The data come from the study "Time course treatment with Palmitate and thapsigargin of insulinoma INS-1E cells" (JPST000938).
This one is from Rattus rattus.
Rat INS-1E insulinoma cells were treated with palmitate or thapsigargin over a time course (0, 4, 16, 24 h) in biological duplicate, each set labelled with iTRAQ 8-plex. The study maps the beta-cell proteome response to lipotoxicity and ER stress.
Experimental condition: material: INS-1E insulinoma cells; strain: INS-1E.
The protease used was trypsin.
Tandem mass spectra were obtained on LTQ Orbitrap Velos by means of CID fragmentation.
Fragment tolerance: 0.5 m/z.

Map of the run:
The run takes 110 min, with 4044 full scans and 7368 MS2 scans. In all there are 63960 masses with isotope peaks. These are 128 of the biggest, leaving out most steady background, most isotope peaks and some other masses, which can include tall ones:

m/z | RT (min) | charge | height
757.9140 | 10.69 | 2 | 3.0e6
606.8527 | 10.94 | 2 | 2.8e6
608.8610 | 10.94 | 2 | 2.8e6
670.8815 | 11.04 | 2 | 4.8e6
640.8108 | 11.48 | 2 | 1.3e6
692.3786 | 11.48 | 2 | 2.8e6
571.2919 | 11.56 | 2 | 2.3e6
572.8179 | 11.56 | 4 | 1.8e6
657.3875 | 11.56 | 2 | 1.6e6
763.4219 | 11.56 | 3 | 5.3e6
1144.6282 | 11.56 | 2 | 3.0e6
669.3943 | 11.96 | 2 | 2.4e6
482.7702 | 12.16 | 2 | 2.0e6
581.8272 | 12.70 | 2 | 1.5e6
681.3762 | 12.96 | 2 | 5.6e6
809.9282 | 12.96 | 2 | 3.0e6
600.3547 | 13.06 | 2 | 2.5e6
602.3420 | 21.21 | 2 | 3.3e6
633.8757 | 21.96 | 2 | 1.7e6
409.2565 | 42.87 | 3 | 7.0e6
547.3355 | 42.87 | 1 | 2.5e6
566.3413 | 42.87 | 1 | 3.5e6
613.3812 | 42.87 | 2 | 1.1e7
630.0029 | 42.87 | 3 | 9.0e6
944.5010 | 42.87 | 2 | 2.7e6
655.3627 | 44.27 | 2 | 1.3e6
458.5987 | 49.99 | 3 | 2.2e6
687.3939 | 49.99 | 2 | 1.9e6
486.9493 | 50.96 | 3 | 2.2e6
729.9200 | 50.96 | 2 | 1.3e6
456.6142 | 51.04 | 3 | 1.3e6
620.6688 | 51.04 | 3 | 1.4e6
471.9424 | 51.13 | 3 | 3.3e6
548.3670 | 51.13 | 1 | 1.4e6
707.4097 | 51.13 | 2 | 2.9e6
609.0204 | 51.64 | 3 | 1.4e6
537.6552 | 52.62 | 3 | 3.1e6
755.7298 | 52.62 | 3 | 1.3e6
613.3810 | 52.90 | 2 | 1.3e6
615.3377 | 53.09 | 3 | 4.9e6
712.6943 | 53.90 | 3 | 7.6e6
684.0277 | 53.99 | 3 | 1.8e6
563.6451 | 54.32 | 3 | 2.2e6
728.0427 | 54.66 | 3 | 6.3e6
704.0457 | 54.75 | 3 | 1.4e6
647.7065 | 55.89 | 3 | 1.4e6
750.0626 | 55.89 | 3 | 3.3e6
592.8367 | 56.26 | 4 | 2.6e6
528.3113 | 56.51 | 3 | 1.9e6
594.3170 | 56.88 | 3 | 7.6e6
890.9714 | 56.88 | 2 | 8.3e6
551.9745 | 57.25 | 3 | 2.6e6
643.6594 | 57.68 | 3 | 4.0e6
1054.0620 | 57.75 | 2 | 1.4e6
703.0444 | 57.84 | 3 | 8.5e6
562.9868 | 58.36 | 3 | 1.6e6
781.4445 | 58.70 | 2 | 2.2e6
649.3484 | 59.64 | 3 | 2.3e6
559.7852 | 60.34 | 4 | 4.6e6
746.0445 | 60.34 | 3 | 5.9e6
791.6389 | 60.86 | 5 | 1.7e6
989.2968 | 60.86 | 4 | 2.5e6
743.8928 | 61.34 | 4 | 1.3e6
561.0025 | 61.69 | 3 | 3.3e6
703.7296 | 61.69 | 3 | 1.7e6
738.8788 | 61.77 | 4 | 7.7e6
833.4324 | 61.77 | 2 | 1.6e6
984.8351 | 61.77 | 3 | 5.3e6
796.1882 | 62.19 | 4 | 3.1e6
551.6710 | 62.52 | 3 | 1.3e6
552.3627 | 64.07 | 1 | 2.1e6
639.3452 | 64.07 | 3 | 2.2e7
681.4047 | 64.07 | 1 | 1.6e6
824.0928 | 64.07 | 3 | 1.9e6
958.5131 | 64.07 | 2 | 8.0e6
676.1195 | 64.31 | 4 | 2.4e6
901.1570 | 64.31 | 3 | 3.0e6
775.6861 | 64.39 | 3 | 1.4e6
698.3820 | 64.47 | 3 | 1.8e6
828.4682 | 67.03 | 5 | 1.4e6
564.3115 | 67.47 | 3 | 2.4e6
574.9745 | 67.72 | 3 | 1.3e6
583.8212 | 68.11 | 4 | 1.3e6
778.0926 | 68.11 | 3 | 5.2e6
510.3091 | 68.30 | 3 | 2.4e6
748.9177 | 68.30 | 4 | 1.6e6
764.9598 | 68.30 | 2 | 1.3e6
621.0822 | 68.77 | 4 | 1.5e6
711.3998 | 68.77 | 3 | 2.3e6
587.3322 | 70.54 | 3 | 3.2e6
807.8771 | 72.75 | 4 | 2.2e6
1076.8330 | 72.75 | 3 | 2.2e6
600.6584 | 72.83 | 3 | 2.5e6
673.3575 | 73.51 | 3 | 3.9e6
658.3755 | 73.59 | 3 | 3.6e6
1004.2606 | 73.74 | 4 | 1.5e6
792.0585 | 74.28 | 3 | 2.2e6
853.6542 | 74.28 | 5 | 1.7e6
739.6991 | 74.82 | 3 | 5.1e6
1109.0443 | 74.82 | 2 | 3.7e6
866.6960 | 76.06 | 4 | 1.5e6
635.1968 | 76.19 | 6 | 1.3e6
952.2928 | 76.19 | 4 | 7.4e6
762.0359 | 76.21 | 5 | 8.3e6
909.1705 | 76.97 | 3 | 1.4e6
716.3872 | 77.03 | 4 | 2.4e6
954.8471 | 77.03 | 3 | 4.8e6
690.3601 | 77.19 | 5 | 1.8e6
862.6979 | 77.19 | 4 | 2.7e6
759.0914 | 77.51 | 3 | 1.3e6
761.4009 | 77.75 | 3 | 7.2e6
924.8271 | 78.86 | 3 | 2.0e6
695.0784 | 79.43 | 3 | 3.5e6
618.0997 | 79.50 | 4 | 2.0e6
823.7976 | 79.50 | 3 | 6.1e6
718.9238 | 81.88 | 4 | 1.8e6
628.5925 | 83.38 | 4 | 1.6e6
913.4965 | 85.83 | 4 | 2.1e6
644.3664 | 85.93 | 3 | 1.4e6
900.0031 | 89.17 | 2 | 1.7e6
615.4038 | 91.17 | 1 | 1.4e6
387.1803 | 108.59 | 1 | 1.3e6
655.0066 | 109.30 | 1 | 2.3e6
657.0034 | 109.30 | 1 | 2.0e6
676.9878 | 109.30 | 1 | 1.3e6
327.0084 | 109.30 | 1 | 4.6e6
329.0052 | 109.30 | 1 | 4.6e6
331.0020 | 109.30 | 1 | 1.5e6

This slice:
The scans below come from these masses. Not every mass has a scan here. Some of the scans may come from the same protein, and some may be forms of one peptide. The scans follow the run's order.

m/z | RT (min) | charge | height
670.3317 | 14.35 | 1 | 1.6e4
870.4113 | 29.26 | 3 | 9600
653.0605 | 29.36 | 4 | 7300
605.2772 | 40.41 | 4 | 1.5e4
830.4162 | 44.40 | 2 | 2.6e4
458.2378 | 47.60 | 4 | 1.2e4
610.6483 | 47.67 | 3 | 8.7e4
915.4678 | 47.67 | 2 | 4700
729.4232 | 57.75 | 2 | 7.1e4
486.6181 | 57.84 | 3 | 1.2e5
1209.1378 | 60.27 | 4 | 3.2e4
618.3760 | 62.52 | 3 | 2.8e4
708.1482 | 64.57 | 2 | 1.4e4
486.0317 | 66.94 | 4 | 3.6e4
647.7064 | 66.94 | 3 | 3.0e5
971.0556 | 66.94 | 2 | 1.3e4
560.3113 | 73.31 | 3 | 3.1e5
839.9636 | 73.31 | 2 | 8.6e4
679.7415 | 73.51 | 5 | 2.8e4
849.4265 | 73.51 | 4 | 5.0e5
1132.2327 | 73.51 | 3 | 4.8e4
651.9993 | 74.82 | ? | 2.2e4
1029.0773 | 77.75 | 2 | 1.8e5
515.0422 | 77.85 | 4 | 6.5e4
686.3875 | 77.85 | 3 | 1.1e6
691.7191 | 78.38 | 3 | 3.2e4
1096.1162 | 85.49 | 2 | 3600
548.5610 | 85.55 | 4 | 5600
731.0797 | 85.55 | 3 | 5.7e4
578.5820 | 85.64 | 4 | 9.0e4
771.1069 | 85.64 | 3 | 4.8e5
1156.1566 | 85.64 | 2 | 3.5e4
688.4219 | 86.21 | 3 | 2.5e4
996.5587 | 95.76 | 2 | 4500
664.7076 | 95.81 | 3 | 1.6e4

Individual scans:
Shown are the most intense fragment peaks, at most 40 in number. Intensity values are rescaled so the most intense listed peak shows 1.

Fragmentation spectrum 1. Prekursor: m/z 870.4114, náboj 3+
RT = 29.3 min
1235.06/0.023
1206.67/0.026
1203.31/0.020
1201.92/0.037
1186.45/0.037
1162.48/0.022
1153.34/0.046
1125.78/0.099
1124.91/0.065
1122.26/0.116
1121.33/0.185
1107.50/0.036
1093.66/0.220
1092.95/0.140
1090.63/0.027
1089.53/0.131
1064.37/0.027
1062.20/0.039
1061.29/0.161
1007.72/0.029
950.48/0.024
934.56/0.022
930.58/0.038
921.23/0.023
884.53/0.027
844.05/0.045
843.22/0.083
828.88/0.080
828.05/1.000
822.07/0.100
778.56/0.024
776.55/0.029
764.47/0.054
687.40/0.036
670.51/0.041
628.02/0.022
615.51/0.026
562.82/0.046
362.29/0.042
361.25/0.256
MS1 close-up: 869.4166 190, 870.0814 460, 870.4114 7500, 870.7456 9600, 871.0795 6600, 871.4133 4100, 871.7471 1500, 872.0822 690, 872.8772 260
Annotation: 361.25 is y3 +GER; 687.40 is y7; 930.58 is y9 +SR; 562.82 is y11^2 +PP; 670.51 is y13^2 +SQ; 778.56 is b5
Candidate sequences:
1. (itraq8)-GGLM(ox)VSEM(ox)ESQPPSRGPGDGER	fairly high, 90%

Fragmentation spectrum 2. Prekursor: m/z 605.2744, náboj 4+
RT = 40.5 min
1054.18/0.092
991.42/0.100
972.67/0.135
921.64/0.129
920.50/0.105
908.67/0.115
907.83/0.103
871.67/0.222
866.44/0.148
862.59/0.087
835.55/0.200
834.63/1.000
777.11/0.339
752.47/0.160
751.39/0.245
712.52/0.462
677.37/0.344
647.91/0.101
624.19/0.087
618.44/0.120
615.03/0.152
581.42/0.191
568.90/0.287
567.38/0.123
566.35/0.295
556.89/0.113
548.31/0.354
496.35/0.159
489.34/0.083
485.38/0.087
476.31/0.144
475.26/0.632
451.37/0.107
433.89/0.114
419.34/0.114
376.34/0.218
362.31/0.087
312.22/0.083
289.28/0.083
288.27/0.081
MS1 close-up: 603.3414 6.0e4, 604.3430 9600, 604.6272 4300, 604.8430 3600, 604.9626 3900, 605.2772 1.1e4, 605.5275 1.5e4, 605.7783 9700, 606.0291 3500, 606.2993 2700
Annotation: 312.22 is y2 +HR; 475.26 is y3 +Y; 751.39 is y5 +FE; 376.34 is y5^2; 866.44 is y6 +D; 433.89 is y6^2; 871.67 is y14^2; 581.42 is y14^3; 362.31 is b1 +(itraq8)-G; 419.34 is b2 +G; 548.31 is b3 +E; 677.37 is b4 +E; 647.91 is b10^2; 712.52 is b11^2 +E; 777.11 is b12^2 +E; 834.63 is b13^2 +D; 907.83 is b14^2 +F; 972.67 is b15^2 +E; 1054.18 is b16^2 +Y; 862.59 is y14-18^2; 476.31 is y3 iso1
Candidate sequences:
1. (itraq8)-GGEEPGRSYGEEDFEYHR	high, 99%

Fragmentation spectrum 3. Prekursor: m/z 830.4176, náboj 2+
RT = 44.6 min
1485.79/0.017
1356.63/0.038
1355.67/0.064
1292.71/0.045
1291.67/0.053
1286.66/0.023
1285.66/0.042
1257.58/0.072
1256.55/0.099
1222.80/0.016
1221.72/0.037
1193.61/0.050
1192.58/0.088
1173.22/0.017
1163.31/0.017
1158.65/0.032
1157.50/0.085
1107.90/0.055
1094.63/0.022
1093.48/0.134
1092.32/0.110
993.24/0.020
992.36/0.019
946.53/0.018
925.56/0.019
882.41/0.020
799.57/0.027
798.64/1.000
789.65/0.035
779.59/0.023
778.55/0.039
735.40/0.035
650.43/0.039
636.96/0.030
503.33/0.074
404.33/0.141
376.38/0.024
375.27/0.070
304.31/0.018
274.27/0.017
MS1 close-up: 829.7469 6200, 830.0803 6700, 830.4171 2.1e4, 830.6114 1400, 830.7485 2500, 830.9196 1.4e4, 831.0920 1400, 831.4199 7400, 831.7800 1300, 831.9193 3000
Annotation: 375.27 is y3 +AER; 735.40 is y7; 882.41 is y8 +M(ox); 1157.50 is y10 +FQ; 1256.55 is y11 +V; 404.33 is b1 +(itraq8)-V; 503.33 is b2 +V; 650.43 is b3 +F; 778.55 is b4 +Q; 925.56 is b5 +M(ox); 1285.66 is b9; 1485.79 is b11 +AE; 992.36 is y9-18; 779.59 is b4 iso1; 1158.65 is y10 iso1; 1257.58 is y11 iso1; 1286.66 is b9 iso1
Candidate sequences:
1. (itraq8)-VVFQM(ox)GTSDAER	high, 99%

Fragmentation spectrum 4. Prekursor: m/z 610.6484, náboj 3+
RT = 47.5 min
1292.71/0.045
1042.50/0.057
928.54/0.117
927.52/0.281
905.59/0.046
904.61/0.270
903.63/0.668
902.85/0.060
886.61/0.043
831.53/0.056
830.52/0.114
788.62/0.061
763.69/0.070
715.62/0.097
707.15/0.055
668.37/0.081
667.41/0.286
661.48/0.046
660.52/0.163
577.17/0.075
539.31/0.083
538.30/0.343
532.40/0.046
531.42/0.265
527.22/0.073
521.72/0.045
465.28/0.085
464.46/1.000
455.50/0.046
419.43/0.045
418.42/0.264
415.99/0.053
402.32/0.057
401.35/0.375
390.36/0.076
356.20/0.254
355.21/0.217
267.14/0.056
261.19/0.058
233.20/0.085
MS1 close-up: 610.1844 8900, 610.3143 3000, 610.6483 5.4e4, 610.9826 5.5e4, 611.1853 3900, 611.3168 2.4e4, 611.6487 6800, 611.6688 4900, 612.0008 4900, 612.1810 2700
Annotation: 401.35 is y3 +PER; 538.30 is y4 +H; 667.41 is y5 +E; 830.52 is y6 +Y; 415.99 is y6^2; 927.52 is y7 +P; 464.46 is y7^2; 1042.50 is y8 +D; 521.72 is y8^2; 418.42 is b1 +(itraq8)-L; 531.42 is b2 +I; 660.52 is b3 +E; 788.62 is b4 +Q; 903.63 is b5 +D; 1292.71 is b8 +PYE; 715.62 is b9^2 +H; 455.50 is y7-18^2; 886.61 is b5-17; 390.36 is a1; 402.32 is y3 iso1; 419.43 is b1 iso1; 532.40 is b2 iso1; 539.31 is y4 iso1; 661.48 is b3 iso1; 668.37 is y5 iso1; 831.53 is y6 iso1; 904.61 is b5 iso1; 928.54 is y7 iso1
Candidate sequences:
1. (itraq8)-LIEQDPYEHPER	high, 99%

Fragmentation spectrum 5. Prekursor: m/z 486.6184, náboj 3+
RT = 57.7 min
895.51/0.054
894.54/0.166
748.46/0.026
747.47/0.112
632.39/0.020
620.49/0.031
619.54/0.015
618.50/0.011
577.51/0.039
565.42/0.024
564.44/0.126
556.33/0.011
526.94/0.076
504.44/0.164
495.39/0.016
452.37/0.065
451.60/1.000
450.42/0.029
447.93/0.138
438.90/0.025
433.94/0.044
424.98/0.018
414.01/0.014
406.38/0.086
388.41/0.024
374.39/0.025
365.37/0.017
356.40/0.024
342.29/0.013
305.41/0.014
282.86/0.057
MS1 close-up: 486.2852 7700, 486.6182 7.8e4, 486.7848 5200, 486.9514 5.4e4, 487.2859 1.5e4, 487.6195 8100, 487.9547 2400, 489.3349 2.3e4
Annotation: 451.60 is y1 +K(itraq8); 564.44 is y2 +L; 282.86 is y2^2; 356.40 is y3^2 +F; 526.94 is y6^2 +PED; 406.38 is b1 +(itraq8)-T; 632.39 is b3 +PE; 747.47 is b4 +D; 374.39 is b4^2; 894.54 is b5 +F; 447.93 is b5^2; 504.44 is b6^2 +L; 438.90 is b5-18^2; 565.42 is y2 iso1; 748.46 is b4 iso1; 895.51 is b5 iso1
Candidate sequences:
1. (itraq8)-TPEDFLK(itraq8)	high, 99%

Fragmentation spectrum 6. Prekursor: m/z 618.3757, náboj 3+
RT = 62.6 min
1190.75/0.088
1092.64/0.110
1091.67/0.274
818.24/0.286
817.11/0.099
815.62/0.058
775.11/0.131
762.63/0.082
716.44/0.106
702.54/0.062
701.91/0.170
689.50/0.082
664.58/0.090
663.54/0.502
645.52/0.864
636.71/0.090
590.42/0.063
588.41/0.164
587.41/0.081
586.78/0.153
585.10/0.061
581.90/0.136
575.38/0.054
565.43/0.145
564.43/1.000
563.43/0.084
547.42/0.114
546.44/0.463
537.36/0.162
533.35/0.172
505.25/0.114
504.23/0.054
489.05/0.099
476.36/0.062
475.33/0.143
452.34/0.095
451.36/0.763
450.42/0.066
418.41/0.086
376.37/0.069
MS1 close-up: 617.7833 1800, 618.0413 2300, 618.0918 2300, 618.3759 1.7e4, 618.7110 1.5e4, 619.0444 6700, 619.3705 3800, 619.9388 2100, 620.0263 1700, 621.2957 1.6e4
Annotation: 451.36 is y1 +K(itraq8); 564.43 is y2 +I; 663.54 is y3 +V; 762.63 is y4 +V; 376.37 is b1 +(itraq8)-A; 475.33 is b2 +V; 588.41 is b3 +L; 689.50 is b4 +T; 489.05 is b7^2 +EGT; 1091.67 is b8 +D; 1190.75 is b9 +V; 701.91 is b11^2 +VI; 537.36 is b8-18^2; 586.78 is b9-18^2; 546.44 is b8^2 or y2-18; 645.52 is b10^2 or y3-18; 452.34 is y1 iso1; 476.36 is b2 iso1; 565.43 is y2 iso1; 664.58 is y3 iso1; 1092.64 is b8 iso1
Candidate sequences:
1. (itraq8)-AVLTEGTDVVIK(itraq8)	high, 99%

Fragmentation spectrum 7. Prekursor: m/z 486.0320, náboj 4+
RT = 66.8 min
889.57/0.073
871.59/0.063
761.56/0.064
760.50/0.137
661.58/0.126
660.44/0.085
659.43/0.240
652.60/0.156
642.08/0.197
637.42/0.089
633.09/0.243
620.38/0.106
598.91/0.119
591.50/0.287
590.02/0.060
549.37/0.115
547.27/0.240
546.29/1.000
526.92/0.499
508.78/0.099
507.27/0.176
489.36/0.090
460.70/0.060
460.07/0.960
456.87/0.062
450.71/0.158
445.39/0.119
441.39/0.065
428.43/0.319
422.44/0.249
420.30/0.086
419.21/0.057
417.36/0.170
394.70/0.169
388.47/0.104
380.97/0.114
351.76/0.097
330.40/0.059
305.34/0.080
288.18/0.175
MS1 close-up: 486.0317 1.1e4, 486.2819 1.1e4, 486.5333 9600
Annotation: 288.18 is y2 +LR; 417.36 is y3 +E; 546.29 is y4 +E; 659.43 is y5 +I; 330.40 is y5^2; 760.50 is y6 +T; 380.97 is y6^2; 889.57 is y7 +E; 445.39 is y7^2; 661.58 is y8^2 +K(itraq8); 441.39 is y8^3; 420.30 is b1 +(itraq8)-D; 507.27 is b2 +S; 620.38 is b3 +L; 526.92 is b4^2 +K(itraq8); 591.50 is b5^2 +E; 642.08 is b6^2 +T; 652.60 is y8-18^2; 489.36 is b2-18; 633.09 is b6-18^2; 547.27 is y4 iso1; 660.44 is y5 iso1
Candidate sequences:
1. (itraq8)-DSLK(itraq8)ETIEELR	high, 99%

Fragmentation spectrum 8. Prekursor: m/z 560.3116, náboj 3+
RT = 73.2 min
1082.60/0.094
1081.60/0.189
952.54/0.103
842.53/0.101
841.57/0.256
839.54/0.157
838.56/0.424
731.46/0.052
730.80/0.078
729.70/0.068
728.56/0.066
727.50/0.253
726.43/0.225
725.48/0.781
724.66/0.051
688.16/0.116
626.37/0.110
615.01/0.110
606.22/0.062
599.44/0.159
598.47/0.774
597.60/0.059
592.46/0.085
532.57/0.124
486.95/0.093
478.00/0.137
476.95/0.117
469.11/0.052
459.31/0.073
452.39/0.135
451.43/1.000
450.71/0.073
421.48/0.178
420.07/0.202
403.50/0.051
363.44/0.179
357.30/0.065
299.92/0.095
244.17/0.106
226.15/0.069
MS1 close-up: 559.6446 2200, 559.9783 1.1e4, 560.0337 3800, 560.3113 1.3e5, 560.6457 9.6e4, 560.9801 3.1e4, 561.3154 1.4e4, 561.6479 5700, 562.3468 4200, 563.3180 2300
Annotation: 451.43 is y1 +K(itraq8); 226.15 is y1^2; 598.47 is y2 +F; 299.92 is y2^2; 727.50 is y3 +E; 841.57 is y4 +N; 421.48 is y4^2; 478.00 is y5^2 +L; 725.48 is b4; 363.44 is b4^2; 838.56 is b5 +L; 420.07 is b5^2; 952.54 is b6 +N; 476.95 is b6^2; 1081.60 is b7 +E; 469.11 is y5-18^2; 532.57 is b7-18^2; 599.44 is y2 iso1; 726.43 is b4 iso1; 728.56 is y3 iso1; 839.54 is b5 iso1; 842.53 is y4 iso1; 1082.60 is b7 iso1
Candidate sequences:
1. (itraq8)-FADSLNEFK(itraq8)	high, 99%

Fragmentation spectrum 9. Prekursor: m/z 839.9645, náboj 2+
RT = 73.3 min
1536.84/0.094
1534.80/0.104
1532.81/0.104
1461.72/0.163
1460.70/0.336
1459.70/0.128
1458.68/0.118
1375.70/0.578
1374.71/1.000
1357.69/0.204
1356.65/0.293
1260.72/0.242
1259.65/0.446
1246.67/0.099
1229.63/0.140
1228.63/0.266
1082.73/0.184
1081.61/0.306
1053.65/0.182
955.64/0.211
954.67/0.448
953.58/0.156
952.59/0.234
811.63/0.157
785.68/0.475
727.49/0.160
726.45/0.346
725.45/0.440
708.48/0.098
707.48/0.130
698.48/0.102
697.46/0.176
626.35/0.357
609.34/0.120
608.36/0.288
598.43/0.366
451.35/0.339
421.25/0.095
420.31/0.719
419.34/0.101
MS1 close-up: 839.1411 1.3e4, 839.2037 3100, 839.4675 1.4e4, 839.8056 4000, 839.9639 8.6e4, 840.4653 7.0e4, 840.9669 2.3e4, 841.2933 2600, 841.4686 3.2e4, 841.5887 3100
Same neutral mass as scan 8, at another charge and at about the same time. Shared peaks include scan 8's b4, b6, b7, y1, y2 and y3.
Annotation: 451.35 is y1 +K(itraq8); 598.43 is y2 +F; 727.49 is y3 +E; 954.67 is y5 +LN; 725.45 is b4; 952.59 is b6 +LN; 1081.61 is b7 +E; 1228.63 is b8 +F; 707.48 is b4-18; 697.46 is a4; 1053.65 is a7; 953.58 is b6 iso1; 955.64 is y5 iso1; 1082.73 is b7 iso1; 1229.63 is b8 iso1
Candidate sequences:
1. (itraq8)-FADSLNEFK(itraq8)	high, 98%

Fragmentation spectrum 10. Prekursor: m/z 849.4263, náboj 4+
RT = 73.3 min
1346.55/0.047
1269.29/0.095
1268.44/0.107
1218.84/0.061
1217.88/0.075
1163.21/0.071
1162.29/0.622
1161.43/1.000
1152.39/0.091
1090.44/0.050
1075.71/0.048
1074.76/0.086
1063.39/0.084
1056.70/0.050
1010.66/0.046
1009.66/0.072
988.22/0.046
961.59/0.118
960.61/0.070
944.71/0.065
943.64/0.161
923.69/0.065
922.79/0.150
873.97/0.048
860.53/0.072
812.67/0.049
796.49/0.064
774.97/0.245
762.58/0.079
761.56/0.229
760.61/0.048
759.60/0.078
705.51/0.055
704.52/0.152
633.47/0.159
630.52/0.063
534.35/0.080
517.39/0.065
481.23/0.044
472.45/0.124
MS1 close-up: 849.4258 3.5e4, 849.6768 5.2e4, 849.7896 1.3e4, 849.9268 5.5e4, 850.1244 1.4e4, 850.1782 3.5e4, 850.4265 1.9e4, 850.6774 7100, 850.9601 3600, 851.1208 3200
Annotation: 630.52 is y6; 759.60 is y7 +E; 1009.66 is y9 +SY; 774.97 is y14^2; 1063.39 is y18^2; 1161.43 is y20^2 +PV; 1217.88 is y21^2 +L; 1268.44 is y22^2 +T; 1346.55 is y24^2 +GV; 534.35 is b2 +(itraq8)-DN; 633.47 is b3 +V; 704.52 is b4 +A; 761.56 is b5 +G; 860.53 is b6 +V; 961.59 is b7 +T; 1074.76 is b8 +L; 1152.39 is y20-18^2; 943.64 is b7-18; 1056.70 is b8-18; 922.79 is b22^3 or y8; 705.51 is b4 iso1; 760.61 is y7 iso1; 762.58 is b5 iso1; 1010.66 is y9 iso1; 1075.71 is b8 iso1
Candidate sequences:
1. (itraq8)-DNVAGVTLPVFEHYHEGTDSYELTGLAR	high, 99%

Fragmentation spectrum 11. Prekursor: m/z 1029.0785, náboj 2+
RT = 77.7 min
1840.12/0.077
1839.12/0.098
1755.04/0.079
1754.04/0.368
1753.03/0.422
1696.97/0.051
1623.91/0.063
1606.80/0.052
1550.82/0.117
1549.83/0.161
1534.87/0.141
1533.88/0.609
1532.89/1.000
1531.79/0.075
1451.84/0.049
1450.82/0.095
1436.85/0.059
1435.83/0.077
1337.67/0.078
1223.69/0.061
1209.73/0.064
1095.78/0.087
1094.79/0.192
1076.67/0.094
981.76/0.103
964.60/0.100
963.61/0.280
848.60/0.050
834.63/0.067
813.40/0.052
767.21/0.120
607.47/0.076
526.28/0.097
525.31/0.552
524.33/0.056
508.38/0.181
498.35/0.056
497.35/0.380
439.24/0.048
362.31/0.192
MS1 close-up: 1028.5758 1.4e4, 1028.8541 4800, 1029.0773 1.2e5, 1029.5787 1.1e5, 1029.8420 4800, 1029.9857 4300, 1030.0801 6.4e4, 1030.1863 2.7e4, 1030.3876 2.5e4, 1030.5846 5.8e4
Annotation: 508.38 is y2 +GK(itraq8); 607.47 is y3 +V; 834.63 is y5 +NL; 981.76 is y6 +F; 1094.79 is y7 +I; 1209.73 is y8 +D; 1435.83 is y10 +PE; 1532.89 is y11 +P; 767.21 is y11^2; 362.31 is b1 +(itraq8)-G; 525.31 is b2 +Y; 963.61 is b6; 1076.67 is b7 +I; 1223.69 is b8 +F; 1337.67 is b9 +N; 1450.82 is b10 +L; 1549.83 is b11 +V; 1606.80 is b12 +G; 1531.79 is b11-18; 497.35 is a2; 526.28 is b2 iso1; 1095.78 is y7 iso1; 1436.85 is y10 iso1; 1451.84 is b10 iso1; 1533.88 is y11 iso1; 1550.82 is b11 iso1
Candidate sequences:
1. (itraq8)-GYPPEDIFNLVGK(itraq8)	high, 99%

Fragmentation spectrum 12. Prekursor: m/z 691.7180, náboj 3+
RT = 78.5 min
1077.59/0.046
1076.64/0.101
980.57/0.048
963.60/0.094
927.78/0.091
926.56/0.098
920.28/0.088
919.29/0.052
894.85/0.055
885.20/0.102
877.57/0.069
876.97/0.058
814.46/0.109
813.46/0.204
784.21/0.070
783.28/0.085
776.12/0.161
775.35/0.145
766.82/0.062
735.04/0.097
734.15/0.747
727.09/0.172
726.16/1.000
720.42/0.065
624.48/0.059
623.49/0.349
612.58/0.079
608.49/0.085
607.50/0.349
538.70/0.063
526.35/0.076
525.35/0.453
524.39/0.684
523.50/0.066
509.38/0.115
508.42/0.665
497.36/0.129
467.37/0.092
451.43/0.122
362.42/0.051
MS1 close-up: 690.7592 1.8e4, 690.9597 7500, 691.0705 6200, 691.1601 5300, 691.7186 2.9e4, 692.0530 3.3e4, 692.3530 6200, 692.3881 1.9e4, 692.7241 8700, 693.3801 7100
Annotation: -
Candidate sequences: no peptide assigned

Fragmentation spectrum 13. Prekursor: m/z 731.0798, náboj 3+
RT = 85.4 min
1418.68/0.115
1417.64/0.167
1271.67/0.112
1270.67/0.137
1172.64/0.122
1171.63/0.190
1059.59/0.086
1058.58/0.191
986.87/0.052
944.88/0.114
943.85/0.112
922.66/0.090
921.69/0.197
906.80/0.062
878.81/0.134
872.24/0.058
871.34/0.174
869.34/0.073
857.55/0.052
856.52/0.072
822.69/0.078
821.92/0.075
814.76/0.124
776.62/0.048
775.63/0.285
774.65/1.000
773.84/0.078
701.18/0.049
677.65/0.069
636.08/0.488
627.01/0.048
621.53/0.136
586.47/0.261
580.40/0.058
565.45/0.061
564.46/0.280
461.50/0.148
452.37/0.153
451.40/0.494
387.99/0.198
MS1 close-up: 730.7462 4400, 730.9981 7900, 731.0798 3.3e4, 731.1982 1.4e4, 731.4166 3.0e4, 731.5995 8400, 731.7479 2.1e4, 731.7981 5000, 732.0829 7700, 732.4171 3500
Annotation: 451.40 is y1 +K(itraq8); 564.46 is y2 +I; 677.65 is y3 +L; 774.65 is y4 +P; 387.99 is y4^2; 921.69 is y5 +M(ox); 461.50 is y5^2; 580.40 is b2 +(itraq8)-FQ; 856.52 is b4 +EF; 1058.58 is b6 +SD; 1171.63 is b7 +I; 586.47 is b7^2; 1270.67 is b8 +V; 636.08 is b8^2; 1417.64 is b9 +M(ox); 814.76 is b11^2 +PL; 871.34 is b12^2 +I; 627.01 is b8-18^2; 565.45 is y2 iso1; 775.63 is y4 iso1; 922.66 is y5 iso1; 1059.59 is b6 iso1; 1172.64 is b7 iso1; 1271.67 is b8 iso1; 1418.68 is b9 iso1
Candidate sequences:
1. (itraq8)-FQEFSDIVM(ox)PLIK(itraq8)	high, 99%

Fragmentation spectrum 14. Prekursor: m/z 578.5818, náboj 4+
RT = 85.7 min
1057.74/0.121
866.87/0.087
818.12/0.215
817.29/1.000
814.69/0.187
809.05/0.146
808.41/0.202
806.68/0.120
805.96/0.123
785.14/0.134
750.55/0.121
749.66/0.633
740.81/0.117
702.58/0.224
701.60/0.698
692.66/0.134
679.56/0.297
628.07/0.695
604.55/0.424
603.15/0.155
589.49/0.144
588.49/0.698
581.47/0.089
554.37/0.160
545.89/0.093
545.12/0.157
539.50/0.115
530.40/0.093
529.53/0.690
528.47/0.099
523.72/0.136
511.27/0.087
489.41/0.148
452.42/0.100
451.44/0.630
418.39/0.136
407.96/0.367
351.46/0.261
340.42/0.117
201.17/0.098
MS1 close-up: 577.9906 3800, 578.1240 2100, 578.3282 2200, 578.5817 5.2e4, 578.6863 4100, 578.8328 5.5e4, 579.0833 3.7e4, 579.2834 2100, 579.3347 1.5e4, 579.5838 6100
Annotation: 451.44 is y1 +K(itraq8); 679.56 is y3 +VE; 340.42 is y3^2; 750.55 is y4 +A; 554.37 is y8^2; 628.07 is y9^2 +F; 692.66 is y10^2 +E; 749.66 is y11^2 +N; 805.96 is y12^2 +L; 418.39 is b1 +(itraq8)-I; 489.41 is b2 +A; 588.49 is b3 +V; 701.60 is b4 +I; 351.46 is b4^2; 814.69 is b5 +L; 407.96 is b5^2; 1057.74 is b7 +NE; 529.53 is b7^2; 603.15 is b8^2 +F; 817.29 is b13^2; 866.87 is b14^2 +V; 452.42 is y1 iso1; 589.49 is b3 iso1; 702.58 is b4 iso1
Candidate sequences:
1. (itraq8)-IAVILNEFGEGNAVEK(itraq8)	high, 99%

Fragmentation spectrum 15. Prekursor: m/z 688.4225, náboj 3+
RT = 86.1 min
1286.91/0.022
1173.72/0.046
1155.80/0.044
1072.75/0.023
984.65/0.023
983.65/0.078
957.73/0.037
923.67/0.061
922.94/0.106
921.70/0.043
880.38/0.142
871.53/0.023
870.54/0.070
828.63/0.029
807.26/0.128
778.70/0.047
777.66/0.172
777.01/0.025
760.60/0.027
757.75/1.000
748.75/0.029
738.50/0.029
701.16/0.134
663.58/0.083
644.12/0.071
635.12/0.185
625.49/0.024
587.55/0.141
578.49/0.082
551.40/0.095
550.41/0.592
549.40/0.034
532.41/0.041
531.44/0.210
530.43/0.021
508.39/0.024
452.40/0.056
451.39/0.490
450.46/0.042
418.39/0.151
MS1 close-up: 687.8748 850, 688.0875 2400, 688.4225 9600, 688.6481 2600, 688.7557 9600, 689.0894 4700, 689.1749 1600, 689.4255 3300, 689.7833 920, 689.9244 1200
Annotation: 451.39 is y1 +K(itraq8); 550.41 is y2 +V; 663.58 is y3 +L; 777.66 is y4 +N; 418.39 is b1 +(itraq8)-I; 531.44 is b2 +L; 828.63 is b5 +PSL; 957.73 is b6 +E; 1072.75 is b7 +D; 1173.72 is b8 +T; 587.55 is b8^2; 1286.91 is b9 +L; 644.12 is b9^2; 701.16 is b10^2 +N; 757.75 is b11^2 +L; 807.26 is b12^2 +V; 760.60 is y4-17; 1155.80 is b8-18; 578.49 is b8-18^2; 635.12 is b9-18^2; 452.40 is y1 iso1; 551.40 is y2 iso1; 778.70 is y4 iso1
Candidate sequences:
1. (itraq8)-ILPSLEDTLNLVK(itraq8)	high, 99%

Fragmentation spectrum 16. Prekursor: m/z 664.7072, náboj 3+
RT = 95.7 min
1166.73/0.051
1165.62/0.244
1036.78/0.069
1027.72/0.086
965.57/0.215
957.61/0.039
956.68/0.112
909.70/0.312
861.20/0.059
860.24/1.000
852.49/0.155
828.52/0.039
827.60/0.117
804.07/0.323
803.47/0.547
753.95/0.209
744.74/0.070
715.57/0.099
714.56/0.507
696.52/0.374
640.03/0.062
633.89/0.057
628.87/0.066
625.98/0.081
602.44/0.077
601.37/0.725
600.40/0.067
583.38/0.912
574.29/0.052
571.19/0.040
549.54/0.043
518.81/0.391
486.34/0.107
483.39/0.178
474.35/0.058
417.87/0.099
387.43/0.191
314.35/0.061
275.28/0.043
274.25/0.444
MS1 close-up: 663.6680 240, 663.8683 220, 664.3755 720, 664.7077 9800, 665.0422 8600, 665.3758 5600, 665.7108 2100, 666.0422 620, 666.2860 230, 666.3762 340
Annotation: 274.25 is y2 +VR; 387.43 is y3 +L; 486.34 is y4 +V; 601.37 is y5 +D; 714.56 is y6 +L; 827.60 is y7 +I; 956.68 is y8 +E; 1027.72 is y9 +A; 571.19 is y10^2 +L; 852.49 is b5; 965.57 is b6 +L; 483.39 is b6^2; 1036.78 is b7 +A; 518.81 is b7^2; 1165.62 is b8 +E; 583.38 is b8^2; 640.03 is b9^2 +I; 696.52 is b10^2 +L; 753.95 is b11^2 +D; 803.47 is b12^2 +V; 860.24 is b13^2 +L; 909.70 is b14^2 +V; 574.29 is b8-18^2; 602.44 is y5 iso1; 715.57 is y6 iso1; 828.52 is y7 iso1; 957.61 is y8 iso1; 1166.73 is b8 iso1
Candidate sequences:
1. (itraq8)-SC(cam)QTALAEILDVLVR	high, 99%

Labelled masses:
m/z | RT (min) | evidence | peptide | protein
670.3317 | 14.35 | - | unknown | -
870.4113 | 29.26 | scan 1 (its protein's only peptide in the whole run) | (itraq8)-GGLM(ox)VSEM(ox)ESQPPSRGPGDGER | Prpf40a (rests on one peptide)
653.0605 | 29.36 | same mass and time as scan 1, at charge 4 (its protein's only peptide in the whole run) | (itraq8)-GGLM(ox)VSEM(ox)ESQPPSRGPGDGER | Prpf40a (rests on one peptide)
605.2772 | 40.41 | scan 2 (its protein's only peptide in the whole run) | (itraq8)-GGEEPGRSYGEEDFEYHR | Slc4a2 (rests on one peptide)
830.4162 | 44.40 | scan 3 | (itraq8)-VVFQM(ox)GTSDAER | Dus2
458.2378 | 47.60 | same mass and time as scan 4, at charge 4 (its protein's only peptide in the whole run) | (itraq8)-LIEQDPYEHPER | Ptpn23 (rests on one peptide)
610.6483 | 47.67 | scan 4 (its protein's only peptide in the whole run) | (itraq8)-LIEQDPYEHPER | Ptpn23 (rests on one peptide)
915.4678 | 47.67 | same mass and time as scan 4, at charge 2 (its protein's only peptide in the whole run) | (itraq8)-LIEQDPYEHPER | Ptpn23 (rests on one peptide)
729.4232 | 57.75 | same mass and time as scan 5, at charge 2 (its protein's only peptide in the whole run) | (itraq8)-TPEDFLK(itraq8) | Tubgcp2 (rests on one peptide)
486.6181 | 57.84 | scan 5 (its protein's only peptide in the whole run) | (itraq8)-TPEDFLK(itraq8) | Tubgcp2 (rests on one peptide)
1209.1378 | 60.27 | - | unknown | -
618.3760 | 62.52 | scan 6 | (itraq8)-AVLTEGTDVVIK(itraq8) | Iars2
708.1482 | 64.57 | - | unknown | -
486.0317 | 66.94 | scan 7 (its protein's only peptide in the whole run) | (itraq8)-DSLK(itraq8)ETIEELR | Hook3 (rests on one peptide)
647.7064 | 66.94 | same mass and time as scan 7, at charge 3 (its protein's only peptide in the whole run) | (itraq8)-DSLK(itraq8)ETIEELR | Hook3 (rests on one peptide)
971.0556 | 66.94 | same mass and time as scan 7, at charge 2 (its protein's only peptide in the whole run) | (itraq8)-DSLK(itraq8)ETIEELR | Hook3 (rests on one peptide)
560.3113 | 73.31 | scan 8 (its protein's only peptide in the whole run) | (itraq8)-FADSLNEFK(itraq8) | Arhgap26 (rests on one peptide)
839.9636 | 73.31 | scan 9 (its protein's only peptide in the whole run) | (itraq8)-FADSLNEFK(itraq8) | Arhgap26 (rests on one peptide)
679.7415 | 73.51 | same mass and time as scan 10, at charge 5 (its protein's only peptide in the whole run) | (itraq8)-DNVAGVTLPVFEHYHEGTDSYELTGLAR | Atp6v1d (rests on one peptide)
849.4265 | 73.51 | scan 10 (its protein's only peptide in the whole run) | (itraq8)-DNVAGVTLPVFEHYHEGTDSYELTGLAR | Atp6v1d (rests on one peptide)
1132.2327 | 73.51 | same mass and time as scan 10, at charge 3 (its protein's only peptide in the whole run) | (itraq8)-DNVAGVTLPVFEHYHEGTDSYELTGLAR | Atp6v1d (rests on one peptide)
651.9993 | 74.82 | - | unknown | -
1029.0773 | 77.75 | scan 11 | (itraq8)-GYPPEDIFNLVGK(itraq8) | Nans
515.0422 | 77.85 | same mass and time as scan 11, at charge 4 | (itraq8)-GYPPEDIFNLVGK(itraq8) | Nans
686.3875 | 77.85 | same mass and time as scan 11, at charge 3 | (itraq8)-GYPPEDIFNLVGK(itraq8) | Nans
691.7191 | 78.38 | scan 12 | unknown | -
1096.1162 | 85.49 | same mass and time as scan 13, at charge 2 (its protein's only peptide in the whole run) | (itraq8)-FQEFSDIVM(ox)PLIK(itraq8) | Ecpas (rests on one peptide)
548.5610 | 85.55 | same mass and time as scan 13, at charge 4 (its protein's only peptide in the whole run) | (itraq8)-FQEFSDIVM(ox)PLIK(itraq8) | Ecpas (rests on one peptide)
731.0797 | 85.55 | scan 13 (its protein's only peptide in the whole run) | (itraq8)-FQEFSDIVM(ox)PLIK(itraq8) | Ecpas (rests on one peptide)
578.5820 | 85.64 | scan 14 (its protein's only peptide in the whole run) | (itraq8)-IAVILNEFGEGNAVEK(itraq8) | Zng1a (rests on one peptide)
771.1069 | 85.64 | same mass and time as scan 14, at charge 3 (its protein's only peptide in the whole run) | (itraq8)-IAVILNEFGEGNAVEK(itraq8) | Zng1a (rests on one peptide)
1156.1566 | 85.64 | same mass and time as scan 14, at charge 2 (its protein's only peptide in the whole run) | (itraq8)-IAVILNEFGEGNAVEK(itraq8) | Zng1a (rests on one peptide)
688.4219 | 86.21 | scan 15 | (itraq8)-ILPSLEDTLNLVK(itraq8) | Dus2
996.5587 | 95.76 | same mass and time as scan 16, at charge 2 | (itraq8)-SC(cam)QTALAEILDVLVR | Iars2
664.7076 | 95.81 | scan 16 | (itraq8)-SC(cam)QTALAEILDVLVR | Iars2

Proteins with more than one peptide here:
- Scans 3 and 15: 2 peptides of tRNA-dihydrouridine(20) synthase [NAD(P)+]-like (Dus2, A6IYV4, Rattus norvegicus). These scans cover residues 84-95 and 158-170 of its 493 residues.
- Scans 6 and 16: 2 peptides of Isoleucine--tRNA ligase, mitochondrial (Iars2, A0A0G2K261, Rattus norvegicus). These scans cover residues 434-445 and 818-832 of its 986 residues.